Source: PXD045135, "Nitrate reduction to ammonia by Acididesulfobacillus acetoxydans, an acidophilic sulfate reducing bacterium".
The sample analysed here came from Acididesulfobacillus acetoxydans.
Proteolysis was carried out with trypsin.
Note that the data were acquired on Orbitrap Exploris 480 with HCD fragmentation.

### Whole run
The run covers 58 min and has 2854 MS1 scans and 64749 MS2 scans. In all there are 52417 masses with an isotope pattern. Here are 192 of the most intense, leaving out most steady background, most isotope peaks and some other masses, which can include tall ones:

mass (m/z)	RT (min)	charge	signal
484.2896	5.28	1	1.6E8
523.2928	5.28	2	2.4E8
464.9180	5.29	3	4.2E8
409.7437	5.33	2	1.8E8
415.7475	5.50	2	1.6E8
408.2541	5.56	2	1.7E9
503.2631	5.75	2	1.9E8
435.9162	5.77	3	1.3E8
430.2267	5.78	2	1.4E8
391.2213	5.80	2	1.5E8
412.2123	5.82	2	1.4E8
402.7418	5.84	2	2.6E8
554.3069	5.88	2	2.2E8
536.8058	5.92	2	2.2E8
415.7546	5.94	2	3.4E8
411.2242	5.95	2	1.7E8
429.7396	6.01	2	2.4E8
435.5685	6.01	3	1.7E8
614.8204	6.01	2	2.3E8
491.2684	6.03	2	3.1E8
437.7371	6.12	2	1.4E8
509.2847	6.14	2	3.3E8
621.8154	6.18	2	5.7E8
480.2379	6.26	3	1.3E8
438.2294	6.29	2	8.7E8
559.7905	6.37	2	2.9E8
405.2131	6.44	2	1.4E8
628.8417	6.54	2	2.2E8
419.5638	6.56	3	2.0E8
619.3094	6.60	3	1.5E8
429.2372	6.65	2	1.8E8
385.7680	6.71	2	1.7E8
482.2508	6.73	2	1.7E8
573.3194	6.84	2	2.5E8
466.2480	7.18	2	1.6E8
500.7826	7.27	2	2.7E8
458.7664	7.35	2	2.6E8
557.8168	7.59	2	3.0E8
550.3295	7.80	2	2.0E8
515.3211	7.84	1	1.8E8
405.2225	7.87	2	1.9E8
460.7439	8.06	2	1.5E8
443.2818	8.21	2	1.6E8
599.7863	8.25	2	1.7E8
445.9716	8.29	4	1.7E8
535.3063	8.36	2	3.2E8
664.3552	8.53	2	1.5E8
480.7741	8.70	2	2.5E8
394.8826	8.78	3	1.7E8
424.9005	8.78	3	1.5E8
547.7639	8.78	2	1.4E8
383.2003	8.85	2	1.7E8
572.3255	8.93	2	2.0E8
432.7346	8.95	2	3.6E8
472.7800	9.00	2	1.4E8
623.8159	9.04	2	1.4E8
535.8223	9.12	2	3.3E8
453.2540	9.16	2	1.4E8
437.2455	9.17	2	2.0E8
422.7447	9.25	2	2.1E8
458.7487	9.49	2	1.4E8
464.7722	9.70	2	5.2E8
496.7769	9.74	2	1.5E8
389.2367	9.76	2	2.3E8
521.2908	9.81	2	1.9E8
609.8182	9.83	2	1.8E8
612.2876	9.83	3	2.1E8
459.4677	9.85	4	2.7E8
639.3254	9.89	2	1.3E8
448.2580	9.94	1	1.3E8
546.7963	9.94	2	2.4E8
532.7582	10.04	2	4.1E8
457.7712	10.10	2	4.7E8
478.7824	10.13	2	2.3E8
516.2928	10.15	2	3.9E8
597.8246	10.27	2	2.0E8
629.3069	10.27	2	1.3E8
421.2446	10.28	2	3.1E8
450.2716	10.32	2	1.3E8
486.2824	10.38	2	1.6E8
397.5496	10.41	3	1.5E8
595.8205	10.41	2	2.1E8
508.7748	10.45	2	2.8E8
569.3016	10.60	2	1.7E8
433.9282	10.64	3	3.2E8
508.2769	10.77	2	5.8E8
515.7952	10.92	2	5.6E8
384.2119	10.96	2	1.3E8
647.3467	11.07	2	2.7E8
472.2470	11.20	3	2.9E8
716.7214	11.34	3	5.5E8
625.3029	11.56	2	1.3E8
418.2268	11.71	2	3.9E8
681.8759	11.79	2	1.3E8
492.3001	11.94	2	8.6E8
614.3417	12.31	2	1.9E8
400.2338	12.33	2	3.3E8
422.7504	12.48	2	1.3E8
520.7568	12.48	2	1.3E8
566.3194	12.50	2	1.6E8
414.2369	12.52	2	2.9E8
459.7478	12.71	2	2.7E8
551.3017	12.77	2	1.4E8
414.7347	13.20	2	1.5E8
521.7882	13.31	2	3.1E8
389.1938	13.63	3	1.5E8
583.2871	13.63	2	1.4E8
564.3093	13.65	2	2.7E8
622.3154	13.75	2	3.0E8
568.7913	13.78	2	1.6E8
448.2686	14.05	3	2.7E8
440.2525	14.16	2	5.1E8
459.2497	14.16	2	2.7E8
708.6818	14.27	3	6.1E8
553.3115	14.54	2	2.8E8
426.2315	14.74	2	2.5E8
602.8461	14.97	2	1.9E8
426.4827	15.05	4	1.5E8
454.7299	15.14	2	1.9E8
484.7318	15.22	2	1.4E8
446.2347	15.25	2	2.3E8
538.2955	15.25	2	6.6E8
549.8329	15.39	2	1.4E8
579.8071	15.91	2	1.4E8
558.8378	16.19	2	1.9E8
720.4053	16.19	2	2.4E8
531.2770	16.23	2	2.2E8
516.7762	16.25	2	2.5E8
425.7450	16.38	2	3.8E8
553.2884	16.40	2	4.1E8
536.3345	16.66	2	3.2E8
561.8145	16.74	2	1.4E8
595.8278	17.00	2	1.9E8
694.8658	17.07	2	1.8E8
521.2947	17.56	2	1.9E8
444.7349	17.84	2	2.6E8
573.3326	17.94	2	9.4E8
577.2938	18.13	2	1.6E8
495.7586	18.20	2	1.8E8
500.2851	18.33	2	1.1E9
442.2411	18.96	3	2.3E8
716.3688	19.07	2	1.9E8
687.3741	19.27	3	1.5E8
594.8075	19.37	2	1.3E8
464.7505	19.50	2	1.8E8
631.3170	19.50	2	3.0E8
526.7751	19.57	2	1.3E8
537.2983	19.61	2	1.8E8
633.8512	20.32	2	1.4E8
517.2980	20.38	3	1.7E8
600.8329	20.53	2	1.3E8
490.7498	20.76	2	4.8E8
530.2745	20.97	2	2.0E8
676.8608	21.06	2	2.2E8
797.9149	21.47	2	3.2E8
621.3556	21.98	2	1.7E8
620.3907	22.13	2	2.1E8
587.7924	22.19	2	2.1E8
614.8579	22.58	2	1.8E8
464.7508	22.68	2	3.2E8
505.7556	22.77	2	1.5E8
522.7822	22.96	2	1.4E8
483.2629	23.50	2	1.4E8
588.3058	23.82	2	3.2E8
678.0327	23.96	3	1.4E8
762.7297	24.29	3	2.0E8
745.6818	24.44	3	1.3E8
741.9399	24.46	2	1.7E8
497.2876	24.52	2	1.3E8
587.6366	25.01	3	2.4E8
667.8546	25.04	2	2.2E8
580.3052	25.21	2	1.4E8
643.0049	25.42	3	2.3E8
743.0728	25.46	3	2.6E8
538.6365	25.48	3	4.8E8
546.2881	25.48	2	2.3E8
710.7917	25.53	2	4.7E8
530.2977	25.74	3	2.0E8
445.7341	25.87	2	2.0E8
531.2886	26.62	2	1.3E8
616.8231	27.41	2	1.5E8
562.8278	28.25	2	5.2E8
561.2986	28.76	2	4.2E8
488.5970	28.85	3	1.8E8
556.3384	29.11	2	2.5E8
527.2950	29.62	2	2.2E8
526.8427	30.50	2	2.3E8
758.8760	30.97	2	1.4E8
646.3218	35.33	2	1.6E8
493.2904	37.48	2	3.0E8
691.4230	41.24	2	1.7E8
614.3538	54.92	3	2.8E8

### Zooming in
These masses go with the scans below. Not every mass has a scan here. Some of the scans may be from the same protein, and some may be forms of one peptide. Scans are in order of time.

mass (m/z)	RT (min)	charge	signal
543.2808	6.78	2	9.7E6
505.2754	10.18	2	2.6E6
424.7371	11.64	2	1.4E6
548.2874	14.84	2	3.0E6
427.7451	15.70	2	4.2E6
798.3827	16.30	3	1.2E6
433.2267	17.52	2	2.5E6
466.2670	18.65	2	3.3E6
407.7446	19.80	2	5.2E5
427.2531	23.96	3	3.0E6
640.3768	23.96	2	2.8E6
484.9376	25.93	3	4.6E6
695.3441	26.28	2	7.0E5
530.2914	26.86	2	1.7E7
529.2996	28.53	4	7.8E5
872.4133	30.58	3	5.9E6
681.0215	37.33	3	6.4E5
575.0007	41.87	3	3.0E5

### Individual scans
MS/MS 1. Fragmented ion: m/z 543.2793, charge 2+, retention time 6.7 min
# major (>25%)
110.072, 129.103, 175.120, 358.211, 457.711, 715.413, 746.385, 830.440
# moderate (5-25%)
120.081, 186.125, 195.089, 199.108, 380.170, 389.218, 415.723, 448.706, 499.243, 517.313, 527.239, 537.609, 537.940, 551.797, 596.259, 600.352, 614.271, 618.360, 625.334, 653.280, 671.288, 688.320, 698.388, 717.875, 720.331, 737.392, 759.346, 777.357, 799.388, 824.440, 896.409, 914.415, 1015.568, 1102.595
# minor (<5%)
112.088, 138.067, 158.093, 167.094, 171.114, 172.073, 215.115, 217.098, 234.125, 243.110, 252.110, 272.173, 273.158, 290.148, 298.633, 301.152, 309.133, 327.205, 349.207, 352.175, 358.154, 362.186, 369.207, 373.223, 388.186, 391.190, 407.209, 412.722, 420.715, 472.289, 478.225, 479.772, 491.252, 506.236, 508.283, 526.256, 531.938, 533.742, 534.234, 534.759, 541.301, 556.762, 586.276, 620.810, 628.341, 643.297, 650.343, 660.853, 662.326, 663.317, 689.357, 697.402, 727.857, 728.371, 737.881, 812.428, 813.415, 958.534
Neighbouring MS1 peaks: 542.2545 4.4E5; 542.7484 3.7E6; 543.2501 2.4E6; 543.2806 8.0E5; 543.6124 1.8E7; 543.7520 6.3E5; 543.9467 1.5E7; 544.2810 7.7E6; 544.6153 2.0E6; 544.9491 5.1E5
Call: NFSHQVTPR
How sure: 99%
Competing matches: none
Source protein: Phage shock protein, PspC, N-terminal (DEACI_0503, A0A8S0WWH1)
Fragment assignments:
110.072	imm. H
175.120	y1
614.271	b5
120.081	imm. F
600.352	y5
824.440	y7
596.259	b5-H2O
369.207	y6²⁺
234.125	a2
472.289	y4
412.722	y7²⁺
586.276	a5
298.633	b5-H2O²⁺
272.173	y2
373.223	y3
112.088	imm. R-NH3
158.093	y1-NH3
Further peaks fit a co-eluting peptide: HGGGAFSGKDPTKVDR, charge 3, m/z 543.61; its peaks: b2 195.089, b3 252.110, y2 290.148, b4 309.133, b5 380.170, y3 389.218, y4 517.313, b6 527.239, y5 618.360, b8 671.288, y6 715.413, b9 799.388, y7 830.440, b10 914.415, y8 958.534, y10 1102.595

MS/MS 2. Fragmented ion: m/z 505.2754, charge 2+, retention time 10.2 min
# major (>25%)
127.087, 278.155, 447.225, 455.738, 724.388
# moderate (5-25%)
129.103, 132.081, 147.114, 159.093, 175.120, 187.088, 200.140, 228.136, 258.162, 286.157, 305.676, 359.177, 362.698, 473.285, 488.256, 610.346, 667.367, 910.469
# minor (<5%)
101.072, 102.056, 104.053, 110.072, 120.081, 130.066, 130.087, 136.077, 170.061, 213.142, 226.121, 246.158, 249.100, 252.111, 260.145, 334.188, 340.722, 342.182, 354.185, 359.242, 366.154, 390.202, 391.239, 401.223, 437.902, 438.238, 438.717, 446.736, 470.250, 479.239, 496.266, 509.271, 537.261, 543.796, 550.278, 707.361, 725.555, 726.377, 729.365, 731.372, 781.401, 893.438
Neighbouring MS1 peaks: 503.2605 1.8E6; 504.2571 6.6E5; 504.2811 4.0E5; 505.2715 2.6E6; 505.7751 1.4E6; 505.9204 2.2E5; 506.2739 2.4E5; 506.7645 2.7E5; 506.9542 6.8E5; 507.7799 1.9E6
Call: VWGGHNLAR
How sure: 99%
Competing matches: none
Source protein: Phosphohexomutase (DEACI_0763, A0A8S0VVT8)
Fragment assignments:
724.388	y7
455.738	y8²⁺
447.225	y8-NH3²⁺
228.136	internal NL
258.162	a2
362.698	y7²⁺
910.469	y8
200.140	internal NL-CO
159.093	imm. W
473.285	y4
667.367	y6
286.157	b2
175.120	y1
610.346	y5
305.676	y5²⁺
707.361	y7-NH3
334.188	y6²⁺
359.242	y3
110.072	imm. H
246.158	y2
252.111	internal HN
496.266	precursor-H2O²⁺
537.261	b5
354.185	y7-NH3²⁺
366.154	internal GGHN
893.438	y8-NH3

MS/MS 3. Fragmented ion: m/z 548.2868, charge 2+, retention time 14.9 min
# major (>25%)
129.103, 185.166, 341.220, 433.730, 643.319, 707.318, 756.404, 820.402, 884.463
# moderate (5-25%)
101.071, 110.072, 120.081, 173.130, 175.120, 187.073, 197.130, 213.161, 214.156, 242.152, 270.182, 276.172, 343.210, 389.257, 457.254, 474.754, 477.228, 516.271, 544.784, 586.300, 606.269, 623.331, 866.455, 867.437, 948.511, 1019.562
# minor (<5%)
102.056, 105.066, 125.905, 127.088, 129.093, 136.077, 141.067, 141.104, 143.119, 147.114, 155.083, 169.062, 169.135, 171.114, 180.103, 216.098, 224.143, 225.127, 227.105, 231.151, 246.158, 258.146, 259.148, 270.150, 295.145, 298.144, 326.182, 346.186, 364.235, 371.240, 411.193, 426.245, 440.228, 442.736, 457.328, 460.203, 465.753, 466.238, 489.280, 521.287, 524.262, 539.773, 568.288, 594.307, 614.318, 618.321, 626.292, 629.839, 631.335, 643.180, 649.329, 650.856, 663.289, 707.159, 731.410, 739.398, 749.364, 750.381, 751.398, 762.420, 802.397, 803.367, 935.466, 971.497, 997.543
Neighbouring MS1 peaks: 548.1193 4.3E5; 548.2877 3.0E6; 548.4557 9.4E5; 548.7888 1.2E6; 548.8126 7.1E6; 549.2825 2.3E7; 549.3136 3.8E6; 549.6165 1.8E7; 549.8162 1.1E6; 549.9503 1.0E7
Call: FKITEMGNR
How sure: 99%
Competing matches: none
Source protein: Ribosomal RNA small subunit methyltransferase E (DEACI_1267, A0A8S0X285)
Fragment assignments:
820.402	y7
707.318	y6
276.172	b2
474.754	y8²⁺
389.257	b3
175.120	y1
606.269	y5
477.228	y4
120.081	imm. F
346.186	y3
466.238	y8-NH3²⁺
802.397	y7-H2O
259.148	b2-NH3
102.056	imm. E
460.203	y4-NH3
539.773	precursor-NH3²⁺
Further peaks fit a co-eluting peptide: VIQLGENPAR, charge 2, m/z 548.81; its peaks: b2 213.161, y2 246.158, b3 341.220, y3 343.210, y4 457.254, y5 586.300, y6 643.319, y7 756.404, y8 884.463, y9 997.543

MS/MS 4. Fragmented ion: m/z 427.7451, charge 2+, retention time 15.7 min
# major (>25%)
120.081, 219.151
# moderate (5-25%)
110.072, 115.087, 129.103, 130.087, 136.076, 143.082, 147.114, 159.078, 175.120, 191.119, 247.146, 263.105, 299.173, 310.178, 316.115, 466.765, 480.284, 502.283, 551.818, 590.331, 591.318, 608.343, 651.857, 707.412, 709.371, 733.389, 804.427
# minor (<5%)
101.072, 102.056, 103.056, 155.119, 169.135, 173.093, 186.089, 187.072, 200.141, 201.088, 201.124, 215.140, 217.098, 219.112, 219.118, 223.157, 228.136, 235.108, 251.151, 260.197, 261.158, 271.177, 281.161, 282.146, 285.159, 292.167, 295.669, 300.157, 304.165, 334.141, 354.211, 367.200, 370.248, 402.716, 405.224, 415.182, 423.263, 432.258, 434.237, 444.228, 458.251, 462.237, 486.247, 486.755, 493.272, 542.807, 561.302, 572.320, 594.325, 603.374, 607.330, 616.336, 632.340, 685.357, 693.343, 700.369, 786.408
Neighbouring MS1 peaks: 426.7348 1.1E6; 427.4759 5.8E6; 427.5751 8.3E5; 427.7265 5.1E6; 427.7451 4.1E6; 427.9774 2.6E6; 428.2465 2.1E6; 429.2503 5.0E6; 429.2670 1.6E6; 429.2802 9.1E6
Call: FVQGLYK
How sure: 99%
Competing matches: none
Source protein: NLPA lipoprotein (DEACI_1400, A0A8S0XW15)
Fragment assignments:
120.081	imm. F
219.151	a2
608.343	y5
591.318	y5-NH3
129.103	y1-H2O
707.412	y6
480.284	y4
310.178	y2
147.114	y1
136.076	imm. Y
299.173	internal QGL
247.146	b2
130.087	y1-NH3
101.072	imm. Q
200.141	internal VQ-CO
462.237	internal QGLY
423.263	y3
228.136	internal VQ
292.167	y2-H2O
186.089	internal QG
354.211	y6²⁺
285.159	internal VQG
Further peaks fit a co-eluting peptide: AAFDAEVAKATAEKER, charge 4, m/z 427.48; its peaks: b2 143.082, y1 175.120, y2 304.165, y3 432.258, y4 561.302, y5 632.340, y6 733.389, y7 804.427

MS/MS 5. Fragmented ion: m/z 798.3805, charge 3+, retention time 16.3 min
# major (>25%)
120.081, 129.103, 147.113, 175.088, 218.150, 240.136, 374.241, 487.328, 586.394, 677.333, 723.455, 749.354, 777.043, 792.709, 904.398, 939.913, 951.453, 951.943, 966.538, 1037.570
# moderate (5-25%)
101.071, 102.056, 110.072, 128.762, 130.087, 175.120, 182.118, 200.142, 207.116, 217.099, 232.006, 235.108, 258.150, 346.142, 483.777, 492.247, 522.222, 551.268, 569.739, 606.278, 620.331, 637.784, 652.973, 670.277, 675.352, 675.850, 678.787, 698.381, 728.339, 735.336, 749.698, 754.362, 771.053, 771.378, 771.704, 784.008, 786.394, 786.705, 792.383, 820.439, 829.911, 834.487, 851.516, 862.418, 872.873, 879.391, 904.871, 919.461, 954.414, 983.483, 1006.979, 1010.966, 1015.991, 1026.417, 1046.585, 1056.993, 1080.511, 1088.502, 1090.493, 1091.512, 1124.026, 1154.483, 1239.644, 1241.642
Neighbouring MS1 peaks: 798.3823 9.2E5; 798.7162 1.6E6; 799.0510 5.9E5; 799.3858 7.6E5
Call: unknown

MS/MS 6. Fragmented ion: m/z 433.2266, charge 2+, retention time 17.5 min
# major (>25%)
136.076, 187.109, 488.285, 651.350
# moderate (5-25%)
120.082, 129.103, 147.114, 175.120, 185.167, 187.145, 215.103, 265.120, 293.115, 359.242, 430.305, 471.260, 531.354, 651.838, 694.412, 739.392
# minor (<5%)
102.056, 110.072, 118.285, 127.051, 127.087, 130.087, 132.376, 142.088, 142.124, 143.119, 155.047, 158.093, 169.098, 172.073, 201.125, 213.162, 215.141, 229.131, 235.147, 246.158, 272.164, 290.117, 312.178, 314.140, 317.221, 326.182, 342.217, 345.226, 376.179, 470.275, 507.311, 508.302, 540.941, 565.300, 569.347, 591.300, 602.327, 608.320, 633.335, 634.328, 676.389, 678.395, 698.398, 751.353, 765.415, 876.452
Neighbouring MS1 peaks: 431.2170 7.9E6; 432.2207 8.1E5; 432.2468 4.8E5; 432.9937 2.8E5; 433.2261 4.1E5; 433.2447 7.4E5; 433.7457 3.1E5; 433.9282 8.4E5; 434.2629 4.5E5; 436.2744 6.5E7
Call: DVYELAR
How sure: 99%
Competing matches: none
Source protein: Glutamate dehydrogenase (DEACI_1470, A0A8S0W862)
Fragment assignments:
651.350	y5
187.109	a2
136.076	imm. Y
488.285	y4
359.242	y3
215.103	b2
175.120	y1
265.120	internal YE-CO
293.115	internal YE
471.260	y4-NH3
246.158	y2
342.217	y3-NH3
634.328	y5-NH3
470.275	y4-H2O
326.182	y5²⁺
158.093	y1-NH3
633.335	y5-H2O
229.131	y2-NH3
102.056	imm. E
Further peaks fit a co-eluting peptide: VITLSPELHHEQIGR, charge 4, m/z 432.99; its peaks: b2 213.162, y3 345.226, y5 602.327, y6 739.392, y7 876.452

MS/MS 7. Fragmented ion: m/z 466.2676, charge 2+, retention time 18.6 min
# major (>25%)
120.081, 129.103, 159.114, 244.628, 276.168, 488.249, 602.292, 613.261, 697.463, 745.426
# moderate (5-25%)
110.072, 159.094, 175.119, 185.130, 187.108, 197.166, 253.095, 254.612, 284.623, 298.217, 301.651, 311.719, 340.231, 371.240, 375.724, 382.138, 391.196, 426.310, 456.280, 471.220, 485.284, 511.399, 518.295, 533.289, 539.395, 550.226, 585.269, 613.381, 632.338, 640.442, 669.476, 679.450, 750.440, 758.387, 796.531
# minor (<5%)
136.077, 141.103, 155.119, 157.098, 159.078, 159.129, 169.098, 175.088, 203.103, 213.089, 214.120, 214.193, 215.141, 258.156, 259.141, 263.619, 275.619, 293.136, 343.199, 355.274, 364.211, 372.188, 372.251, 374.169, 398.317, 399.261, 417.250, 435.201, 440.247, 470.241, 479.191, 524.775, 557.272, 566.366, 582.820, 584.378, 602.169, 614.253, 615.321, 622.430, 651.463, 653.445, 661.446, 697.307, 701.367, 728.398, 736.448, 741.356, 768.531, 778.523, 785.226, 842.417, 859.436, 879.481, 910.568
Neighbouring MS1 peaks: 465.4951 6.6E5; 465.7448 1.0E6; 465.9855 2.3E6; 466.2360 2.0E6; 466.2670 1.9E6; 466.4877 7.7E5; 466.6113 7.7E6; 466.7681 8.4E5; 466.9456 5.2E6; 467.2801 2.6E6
Call: SVLNTLER
How sure: 90%
Competing matches: none
Source protein: Ribosomal RNA small subunit methyltransferase E (DEACI_1267, A0A8S0X285)
Fragment assignments:
159.114	a2
745.426	y6
175.119	y1
632.338	y5
187.108	b2
518.295	y4
417.250	y3
728.398	y6-NH3
169.098	b2-H2O
364.211	y6-H2O²⁺
Further peaks fit a co-eluting peptide: KILALTGVNPDTR, charge 3, m/z 466.61; its peaks: y2 276.168, b3 355.274, y3 391.196, b4 426.310, y4 488.249, b5 539.395, y5 602.292, b6 640.442, b7 697.463, y7 758.387, b8 796.531

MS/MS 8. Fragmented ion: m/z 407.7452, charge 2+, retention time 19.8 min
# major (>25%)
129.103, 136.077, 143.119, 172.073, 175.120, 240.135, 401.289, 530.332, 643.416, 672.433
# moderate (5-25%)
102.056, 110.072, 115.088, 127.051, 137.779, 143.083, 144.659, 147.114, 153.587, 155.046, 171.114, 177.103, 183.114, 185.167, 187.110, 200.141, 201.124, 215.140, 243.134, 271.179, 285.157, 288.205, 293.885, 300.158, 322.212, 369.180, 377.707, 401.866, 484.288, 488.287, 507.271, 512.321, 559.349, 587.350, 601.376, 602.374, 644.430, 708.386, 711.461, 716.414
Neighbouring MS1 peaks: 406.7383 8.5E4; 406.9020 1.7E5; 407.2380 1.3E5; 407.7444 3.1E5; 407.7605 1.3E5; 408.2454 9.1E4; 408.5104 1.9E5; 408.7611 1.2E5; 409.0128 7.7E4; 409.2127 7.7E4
Call: GNLELLR
How sure: 85%
Competing matches: GNLEIIR - 10%
I/L variants: identical fragment masses.
Source protein: Phosphohexomutase (DEACI_0763, A0A8S0VVT8)
Fragment assignments (top candidate):
530.332	y4
401.289	y3
643.416	y5
172.073	b2
175.120	y1
288.205	y2
155.046	b2-NH3
102.056	imm. E
243.134	internal LE
271.179	y2-NH3
512.321	y4-H2O
285.157	b3
215.140	internal LE-CO
322.212	y5²⁺

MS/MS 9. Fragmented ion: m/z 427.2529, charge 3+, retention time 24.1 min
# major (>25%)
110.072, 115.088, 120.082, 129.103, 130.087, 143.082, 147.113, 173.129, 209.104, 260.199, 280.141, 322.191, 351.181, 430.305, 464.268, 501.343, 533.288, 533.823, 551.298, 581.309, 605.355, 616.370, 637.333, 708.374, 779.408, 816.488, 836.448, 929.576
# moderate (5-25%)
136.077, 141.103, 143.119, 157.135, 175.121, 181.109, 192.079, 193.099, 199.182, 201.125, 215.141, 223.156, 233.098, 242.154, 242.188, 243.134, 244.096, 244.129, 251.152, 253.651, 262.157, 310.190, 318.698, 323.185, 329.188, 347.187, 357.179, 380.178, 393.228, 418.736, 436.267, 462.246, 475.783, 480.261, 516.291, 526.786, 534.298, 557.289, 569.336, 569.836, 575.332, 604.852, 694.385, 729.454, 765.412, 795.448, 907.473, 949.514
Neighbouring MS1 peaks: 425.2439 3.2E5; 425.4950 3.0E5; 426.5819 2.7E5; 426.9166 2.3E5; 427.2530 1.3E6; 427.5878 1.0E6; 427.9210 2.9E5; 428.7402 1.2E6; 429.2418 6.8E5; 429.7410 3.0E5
Call: AAAHLSLDAGILK
How sure: 99%
Competing matches: none
Source protein: Glutamate dehydrogenase (DEACI_1470, A0A8S0W862)
Fragment assignments:
260.199	y2
616.370	y6
115.088	a2
129.103	y1-H2O
430.305	y4
501.343	y5
551.298	b6
173.129	internal LS-CO
110.072	imm. H
147.113	y1
533.288	b6-H2O
209.104	internal AH
816.488	y8
929.576	y9
143.082	b2
280.141	internal AAH
533.823	y10²⁺
130.087	y1-NH3
351.181	b4
779.408	b8
322.191	internal AHL
605.355	y12²⁺ M+1
464.268	b5
604.852	y12²⁺
357.179	internal LDAG
242.154	internal AGI
244.096	internal DAG
251.152	internal HL
393.228	internal AAHL
323.185	a4
569.836	y11²⁺ M+1
907.473	b10
223.156	internal HL-CO
436.267	a5
181.109	internal AH-CO
729.454	y7
201.125	internal LS
242.188	y2-H2O
569.336	y11²⁺

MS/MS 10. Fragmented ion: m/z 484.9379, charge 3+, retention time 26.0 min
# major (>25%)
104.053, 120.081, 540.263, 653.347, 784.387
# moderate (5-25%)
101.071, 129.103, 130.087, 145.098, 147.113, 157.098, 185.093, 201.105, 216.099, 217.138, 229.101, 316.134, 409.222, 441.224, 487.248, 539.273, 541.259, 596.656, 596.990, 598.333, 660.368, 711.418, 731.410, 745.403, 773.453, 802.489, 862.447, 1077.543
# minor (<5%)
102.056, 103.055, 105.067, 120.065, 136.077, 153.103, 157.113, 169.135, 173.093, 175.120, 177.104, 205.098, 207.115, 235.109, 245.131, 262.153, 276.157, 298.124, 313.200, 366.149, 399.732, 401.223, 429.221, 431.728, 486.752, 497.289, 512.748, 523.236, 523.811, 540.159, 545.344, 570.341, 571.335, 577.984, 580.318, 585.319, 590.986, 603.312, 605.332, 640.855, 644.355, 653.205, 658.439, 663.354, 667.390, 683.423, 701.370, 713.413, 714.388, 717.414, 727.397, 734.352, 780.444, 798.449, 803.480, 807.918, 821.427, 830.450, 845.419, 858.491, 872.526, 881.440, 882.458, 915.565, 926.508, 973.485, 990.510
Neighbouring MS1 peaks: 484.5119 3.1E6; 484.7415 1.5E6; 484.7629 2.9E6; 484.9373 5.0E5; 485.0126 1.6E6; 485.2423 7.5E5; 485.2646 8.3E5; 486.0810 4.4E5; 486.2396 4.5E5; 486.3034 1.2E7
Call: TAAYMIALSRVEK
How sure: 90%
Competing matches: none
Source protein: Glutamate dehydrogenase (DEACI_1470, A0A8S0W862)
Fragment assignments:
104.053	imm. M
145.098	a2
129.103	y1-H2O
147.113	y1
802.489	y7
130.087	y1-NH3
173.093	b2
915.565	y8
580.318	b11-H2O²⁺
640.855	y11²⁺
136.077	imm. Y
523.811	y9²⁺
276.157	y2
102.056	imm. E
605.332	y10²⁺
Further peaks fit a co-eluting peptide: FGVRPSTISQMADRLEK, charge 4, m/z 484.51; its peaks: b2 205.098, y4 545.344, b6 644.355, y5 660.368, y6 731.410, b7 745.403, b8 858.491, y7 862.447, y8 990.510, y9 1077.543

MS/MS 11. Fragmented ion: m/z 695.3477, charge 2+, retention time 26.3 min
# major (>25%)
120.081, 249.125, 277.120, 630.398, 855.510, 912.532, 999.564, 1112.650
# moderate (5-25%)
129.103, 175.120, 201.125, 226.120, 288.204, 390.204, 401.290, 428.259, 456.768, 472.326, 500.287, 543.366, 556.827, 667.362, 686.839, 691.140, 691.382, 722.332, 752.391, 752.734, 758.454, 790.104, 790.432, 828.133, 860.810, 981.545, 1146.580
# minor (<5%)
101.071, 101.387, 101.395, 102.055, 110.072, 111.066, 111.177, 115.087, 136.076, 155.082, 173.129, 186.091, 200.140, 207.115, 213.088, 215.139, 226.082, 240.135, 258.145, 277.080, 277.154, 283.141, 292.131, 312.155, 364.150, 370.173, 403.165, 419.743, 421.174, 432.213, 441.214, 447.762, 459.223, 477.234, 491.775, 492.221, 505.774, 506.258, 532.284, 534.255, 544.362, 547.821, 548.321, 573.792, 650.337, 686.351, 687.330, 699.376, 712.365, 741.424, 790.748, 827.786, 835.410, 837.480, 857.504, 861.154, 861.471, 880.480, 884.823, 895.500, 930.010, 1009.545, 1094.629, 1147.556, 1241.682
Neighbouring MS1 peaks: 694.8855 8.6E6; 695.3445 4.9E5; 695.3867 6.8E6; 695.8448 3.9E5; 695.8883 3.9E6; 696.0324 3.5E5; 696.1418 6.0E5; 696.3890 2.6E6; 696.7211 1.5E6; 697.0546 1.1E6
Call: unknown
Seems to contain ions of: FELSGPQSAAIIR, charge 2, m/z 694.89; its peaks: y1 175.120, b2 277.120, y2 288.204, b3 390.204, y3 401.290, y4 472.326, b4 477.234, b5 534.255, y6 630.398, y7 758.454, y8 855.510, y9 912.532, y10 999.564, y12 1241.682

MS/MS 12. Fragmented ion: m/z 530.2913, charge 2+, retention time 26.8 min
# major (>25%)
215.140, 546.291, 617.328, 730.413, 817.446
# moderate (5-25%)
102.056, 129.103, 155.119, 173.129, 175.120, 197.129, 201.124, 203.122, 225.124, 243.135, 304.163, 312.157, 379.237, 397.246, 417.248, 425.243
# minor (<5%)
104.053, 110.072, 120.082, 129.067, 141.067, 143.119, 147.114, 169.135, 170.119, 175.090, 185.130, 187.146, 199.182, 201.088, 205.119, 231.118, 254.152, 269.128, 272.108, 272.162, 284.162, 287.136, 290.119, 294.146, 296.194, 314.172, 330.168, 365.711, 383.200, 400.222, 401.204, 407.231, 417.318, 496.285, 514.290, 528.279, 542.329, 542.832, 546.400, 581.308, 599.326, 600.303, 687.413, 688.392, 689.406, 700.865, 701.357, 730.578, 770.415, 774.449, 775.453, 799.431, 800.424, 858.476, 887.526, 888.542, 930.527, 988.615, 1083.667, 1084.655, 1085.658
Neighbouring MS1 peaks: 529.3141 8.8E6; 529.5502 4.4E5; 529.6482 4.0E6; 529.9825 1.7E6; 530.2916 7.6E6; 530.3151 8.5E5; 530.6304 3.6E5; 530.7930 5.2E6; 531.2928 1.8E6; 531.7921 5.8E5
Call: ELSLAELER
How sure: 99%
Competing matches: none
Source protein: Glutamate dehydrogenase (DEACI_1470, A0A8S0W862)
Fragment assignments:
617.328	y5
817.446	y7
215.140	a2
546.291	y4
730.413	y6
417.248	y3
173.129	internal LS-CO
312.157	b3-H2O
175.120	y1
243.135	b2
225.124	b2-H2O
201.124	internal LS
425.243	b4-H2O
102.056	a1
304.163	y2
330.168	b3
528.279	y4-H2O
496.285	b5-H2O
799.431	y7-H2O
201.088	internal AE
400.222	y3-NH3
287.136	y2-NH3
185.130	internal LA
930.527	y8
365.711	y6²⁺
254.152	internal SLA-H2O
800.424	y7-NH3
272.162	internal SLA
401.204	internal SLAE
600.303	y5-NH3
514.290	b5
314.172	internal LAE

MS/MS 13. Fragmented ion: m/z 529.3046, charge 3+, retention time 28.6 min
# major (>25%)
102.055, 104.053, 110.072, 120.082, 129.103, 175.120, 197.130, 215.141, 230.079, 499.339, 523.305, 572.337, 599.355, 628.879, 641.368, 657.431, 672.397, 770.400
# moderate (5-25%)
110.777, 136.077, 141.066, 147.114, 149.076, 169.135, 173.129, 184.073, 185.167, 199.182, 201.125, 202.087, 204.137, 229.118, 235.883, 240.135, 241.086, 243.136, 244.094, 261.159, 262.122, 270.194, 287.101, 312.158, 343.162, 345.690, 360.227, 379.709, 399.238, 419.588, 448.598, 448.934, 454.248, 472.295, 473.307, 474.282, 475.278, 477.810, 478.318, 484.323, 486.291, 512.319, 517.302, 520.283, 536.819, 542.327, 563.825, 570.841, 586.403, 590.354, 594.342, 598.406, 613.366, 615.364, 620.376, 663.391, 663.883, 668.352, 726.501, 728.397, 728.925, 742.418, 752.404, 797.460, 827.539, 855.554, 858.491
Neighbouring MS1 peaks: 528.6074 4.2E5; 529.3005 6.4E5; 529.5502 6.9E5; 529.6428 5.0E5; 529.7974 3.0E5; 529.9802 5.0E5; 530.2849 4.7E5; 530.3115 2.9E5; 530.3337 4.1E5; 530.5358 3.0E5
Against scan 12, this peptide measures about 526.32 Da heavier. Shared peaks include scan 12's b2 and y1. Moved by the same mass, divided by the ion's charge: scan 12's y6²⁺ to 628.879 (y10²⁺ here).
Call: ELSLAELERLTRR
How sure: 90%
Competing matches: none
Source protein: Glutamate dehydrogenase (DEACI_1470, A0A8S0W862)
Fragment assignments:
672.397	y11²⁺
523.305	precursor-H2O³⁺
215.141	a2
572.337	y9²⁺
175.120	y1
102.055	a1
628.879	y10²⁺
448.934	y11³⁺ M+1
663.883	y11-NH3²⁺
243.136	b2
448.598	y11³⁺
419.588	y10³⁺
536.819	y8²⁺
563.825	y9-NH3²⁺
399.238	internal LER
486.291	y12³⁺
663.391	y11-H2O²⁺
312.158	b3-H2O
472.295	y7²⁺
Further peaks fit a co-eluting peptide: LRLEEEFGGEVEKVPVKR, charge 4, m/z 529.30; its peaks: b2 270.194, y4 499.339, b4 512.319, y5 598.406, b5 641.368, y6 726.501

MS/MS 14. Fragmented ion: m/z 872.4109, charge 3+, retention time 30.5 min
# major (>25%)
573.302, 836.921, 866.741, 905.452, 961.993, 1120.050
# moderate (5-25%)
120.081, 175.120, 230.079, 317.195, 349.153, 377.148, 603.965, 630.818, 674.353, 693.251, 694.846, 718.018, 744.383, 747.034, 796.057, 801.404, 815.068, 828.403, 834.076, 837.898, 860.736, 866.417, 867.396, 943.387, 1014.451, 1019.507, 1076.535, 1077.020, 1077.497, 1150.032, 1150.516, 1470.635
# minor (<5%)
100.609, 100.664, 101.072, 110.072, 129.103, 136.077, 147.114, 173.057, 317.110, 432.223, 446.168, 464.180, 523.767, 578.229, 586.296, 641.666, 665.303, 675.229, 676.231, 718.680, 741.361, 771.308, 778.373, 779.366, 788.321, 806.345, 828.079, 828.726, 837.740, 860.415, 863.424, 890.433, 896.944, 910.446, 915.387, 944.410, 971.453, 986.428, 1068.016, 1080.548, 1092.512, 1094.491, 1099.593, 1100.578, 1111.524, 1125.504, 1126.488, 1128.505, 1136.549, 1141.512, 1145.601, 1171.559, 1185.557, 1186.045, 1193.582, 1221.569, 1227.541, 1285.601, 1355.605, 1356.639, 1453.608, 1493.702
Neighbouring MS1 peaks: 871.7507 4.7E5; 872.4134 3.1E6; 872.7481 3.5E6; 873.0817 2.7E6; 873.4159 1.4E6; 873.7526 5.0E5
Call: DGGFSNDIHANVQDVRTDIEDAAR
How sure: 99%
Competing matches: none
Source protein: Phage shock protein, PspC, N-terminal (DEACI_0503, A0A8S0WWH1)
Fragment assignments:
573.302	y10²⁺
905.452	y16²⁺
866.741	precursor-NH3³⁺
836.921	y15²⁺
1120.050	y20²⁺
961.993	y17²⁺
834.076	y23³⁺
120.081	imm. F
801.404	y14²⁺
866.417	precursor-H2O³⁺
317.195	y3
1019.507	y18²⁺
1076.535	y19²⁺
1470.635	b14
693.251	b7
796.057	y21³⁺
230.079	b3
674.353	y6
943.387	b9
815.068	y22³⁺
175.120	y1
349.153	a4
694.846	y12²⁺
1150.032	b21²⁺
828.403	y15-NH3²⁺
377.148	b4
630.818	y11²⁺
744.383	y13²⁺
464.180	b5
1111.524	y20-NH3²⁺
806.345	b8
971.453	b18²⁺
1141.512	b21-NH3²⁺
1145.601	y10
110.072	imm. H
676.231	b7-NH3
432.223	y4
890.433	y8
317.110	internal SND
1453.608	b14-NH3
101.072	imm. Q
1227.541	b12
1355.605	b13
896.944	y16-NH3²⁺
1193.582	y21²⁺
788.321	b8-H2O
1068.016	y19-NH3²⁺
173.057	b2
578.229	b6
446.168	b5-H2O
523.767	y9²⁺
1092.512	b20²⁺

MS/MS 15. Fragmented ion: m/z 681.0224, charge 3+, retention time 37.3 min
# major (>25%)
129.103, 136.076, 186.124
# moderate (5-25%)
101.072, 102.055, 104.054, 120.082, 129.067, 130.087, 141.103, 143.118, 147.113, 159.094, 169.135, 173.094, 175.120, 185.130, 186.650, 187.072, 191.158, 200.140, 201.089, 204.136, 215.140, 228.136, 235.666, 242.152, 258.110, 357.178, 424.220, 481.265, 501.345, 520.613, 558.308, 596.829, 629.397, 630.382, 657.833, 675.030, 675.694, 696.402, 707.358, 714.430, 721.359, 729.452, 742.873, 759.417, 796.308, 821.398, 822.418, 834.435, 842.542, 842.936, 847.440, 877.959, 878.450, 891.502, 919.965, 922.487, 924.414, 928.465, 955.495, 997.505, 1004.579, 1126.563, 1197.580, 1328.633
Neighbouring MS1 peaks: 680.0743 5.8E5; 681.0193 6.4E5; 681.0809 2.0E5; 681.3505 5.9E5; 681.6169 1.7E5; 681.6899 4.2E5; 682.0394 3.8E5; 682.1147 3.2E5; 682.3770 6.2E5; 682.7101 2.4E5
Call: GKTLAELMAEYKEELMGK
How sure: 99%
Competing matches: none
Source protein: Phosphohexomutase (DEACI_0763, A0A8S0VVT8)
Fragment assignments:
129.103	y1-H2O
136.076	imm. Y
186.124	b2
928.465	y16²⁺
821.398	y14²⁺
997.505	y8
147.113	y1
204.136	y2
104.054	imm. M
102.055	imm. E
1197.580	y10
1328.633	y11
1126.563	y9
919.965	y16-NH3²⁺
130.087	y1-NH3
696.402	b7-NH3
834.435	y7
721.359	y12²⁺

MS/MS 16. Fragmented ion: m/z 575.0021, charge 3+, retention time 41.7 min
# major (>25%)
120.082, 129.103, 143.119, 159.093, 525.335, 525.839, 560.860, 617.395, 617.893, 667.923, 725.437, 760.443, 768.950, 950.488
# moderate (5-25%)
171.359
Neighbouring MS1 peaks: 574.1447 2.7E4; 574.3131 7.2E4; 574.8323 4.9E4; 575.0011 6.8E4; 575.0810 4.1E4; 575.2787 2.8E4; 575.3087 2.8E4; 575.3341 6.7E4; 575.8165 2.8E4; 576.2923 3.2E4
Call: WSDTLAGLVAALRPPR
How sure: 90%
Competing matches: none
Source protein: 6-phosphogluconate dehydrogenase, decarboxylating (DEACI_3355, A0A8S0XCN4)
Fragment assignments:
560.860	y11²⁺
768.950	y15²⁺
159.093	imm. W
667.923	y13²⁺
725.437	y14²⁺
525.335	y4
617.893	y12²⁺ M+1
760.443	y15-NH3²⁺
617.395	y12²⁺

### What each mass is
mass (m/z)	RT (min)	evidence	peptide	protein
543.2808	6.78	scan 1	NFSHQVTPR	Phage shock protein, PspC, N-terminal (A0A8S0WWH1)
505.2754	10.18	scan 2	VWGGHNLAR	Phosphohexomutase (A0A8S0VVT8)
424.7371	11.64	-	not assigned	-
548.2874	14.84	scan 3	FKITEMGNR	Ribosomal RNA small subunit methyltransferase E (A0A8S0X285)
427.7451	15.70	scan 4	FVQGLYK	NLPA lipoprotein (A0A8S0XW15)
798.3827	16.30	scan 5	not assigned	-
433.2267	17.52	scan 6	DVYELAR	Glutamate dehydrogenase (A0A8S0W862)
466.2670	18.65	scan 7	SVLNTLER	Ribosomal RNA small subunit methyltransferase E (A0A8S0X285)
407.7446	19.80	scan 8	GNLELLR	Phosphohexomutase (A0A8S0VVT8)
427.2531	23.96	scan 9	AAAHLSLDAGILK	Glutamate dehydrogenase (A0A8S0W862)
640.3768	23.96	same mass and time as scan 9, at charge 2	AAAHLSLDAGILK	Glutamate dehydrogenase (A0A8S0W862)
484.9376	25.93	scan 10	TAAYMIALSRVEK	Glutamate dehydrogenase (A0A8S0W862)
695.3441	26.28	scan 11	not assigned	-
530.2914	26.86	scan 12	ELSLAELER	Glutamate dehydrogenase (A0A8S0W862)
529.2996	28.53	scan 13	ELSLAELERLTRR	Glutamate dehydrogenase (A0A8S0W862)
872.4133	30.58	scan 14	DGGFSNDIHANVQDVRTDIEDAAR	Phage shock protein, PspC, N-terminal (A0A8S0WWH1)
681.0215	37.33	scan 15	GKTLAELMAEYKEELMGK	Phosphohexomutase (A0A8S0VVT8)
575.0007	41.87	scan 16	WSDTLAGLVAALRPPR	6-phosphogluconate dehydrogenase, decarboxylating (A0A8S0XCN4)

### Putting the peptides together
- Scans 1 and 14: 2 peptides of Phage shock protein, PspC, N-terminal (DEACI_0503, A0A8S0WWH1). These scans cover residues 76-108 of its 159 residues.
- Scans 2, 8 and 15: 3 peptides of Phosphohexomutase (DEACI_0763, A0A8S0VVT8). These scans cover residues 14-22, 56-73 and 298-304 of its 307 residues.
- Scans 3 and 7: 2 peptides of Ribosomal RNA small subunit methyltransferase E (DEACI_1267, A0A8S0X285). These scans cover residues 5-13 and 180-187 of its 246 residues.
- Scans 6, 9, 10, 12 and 13: 5 peptides of Glutamate dehydrogenase (DEACI_1470, A0A8S0W862). These scans cover residues 24-36, 121-133, 387-393 and 401-413 of its 422 residues.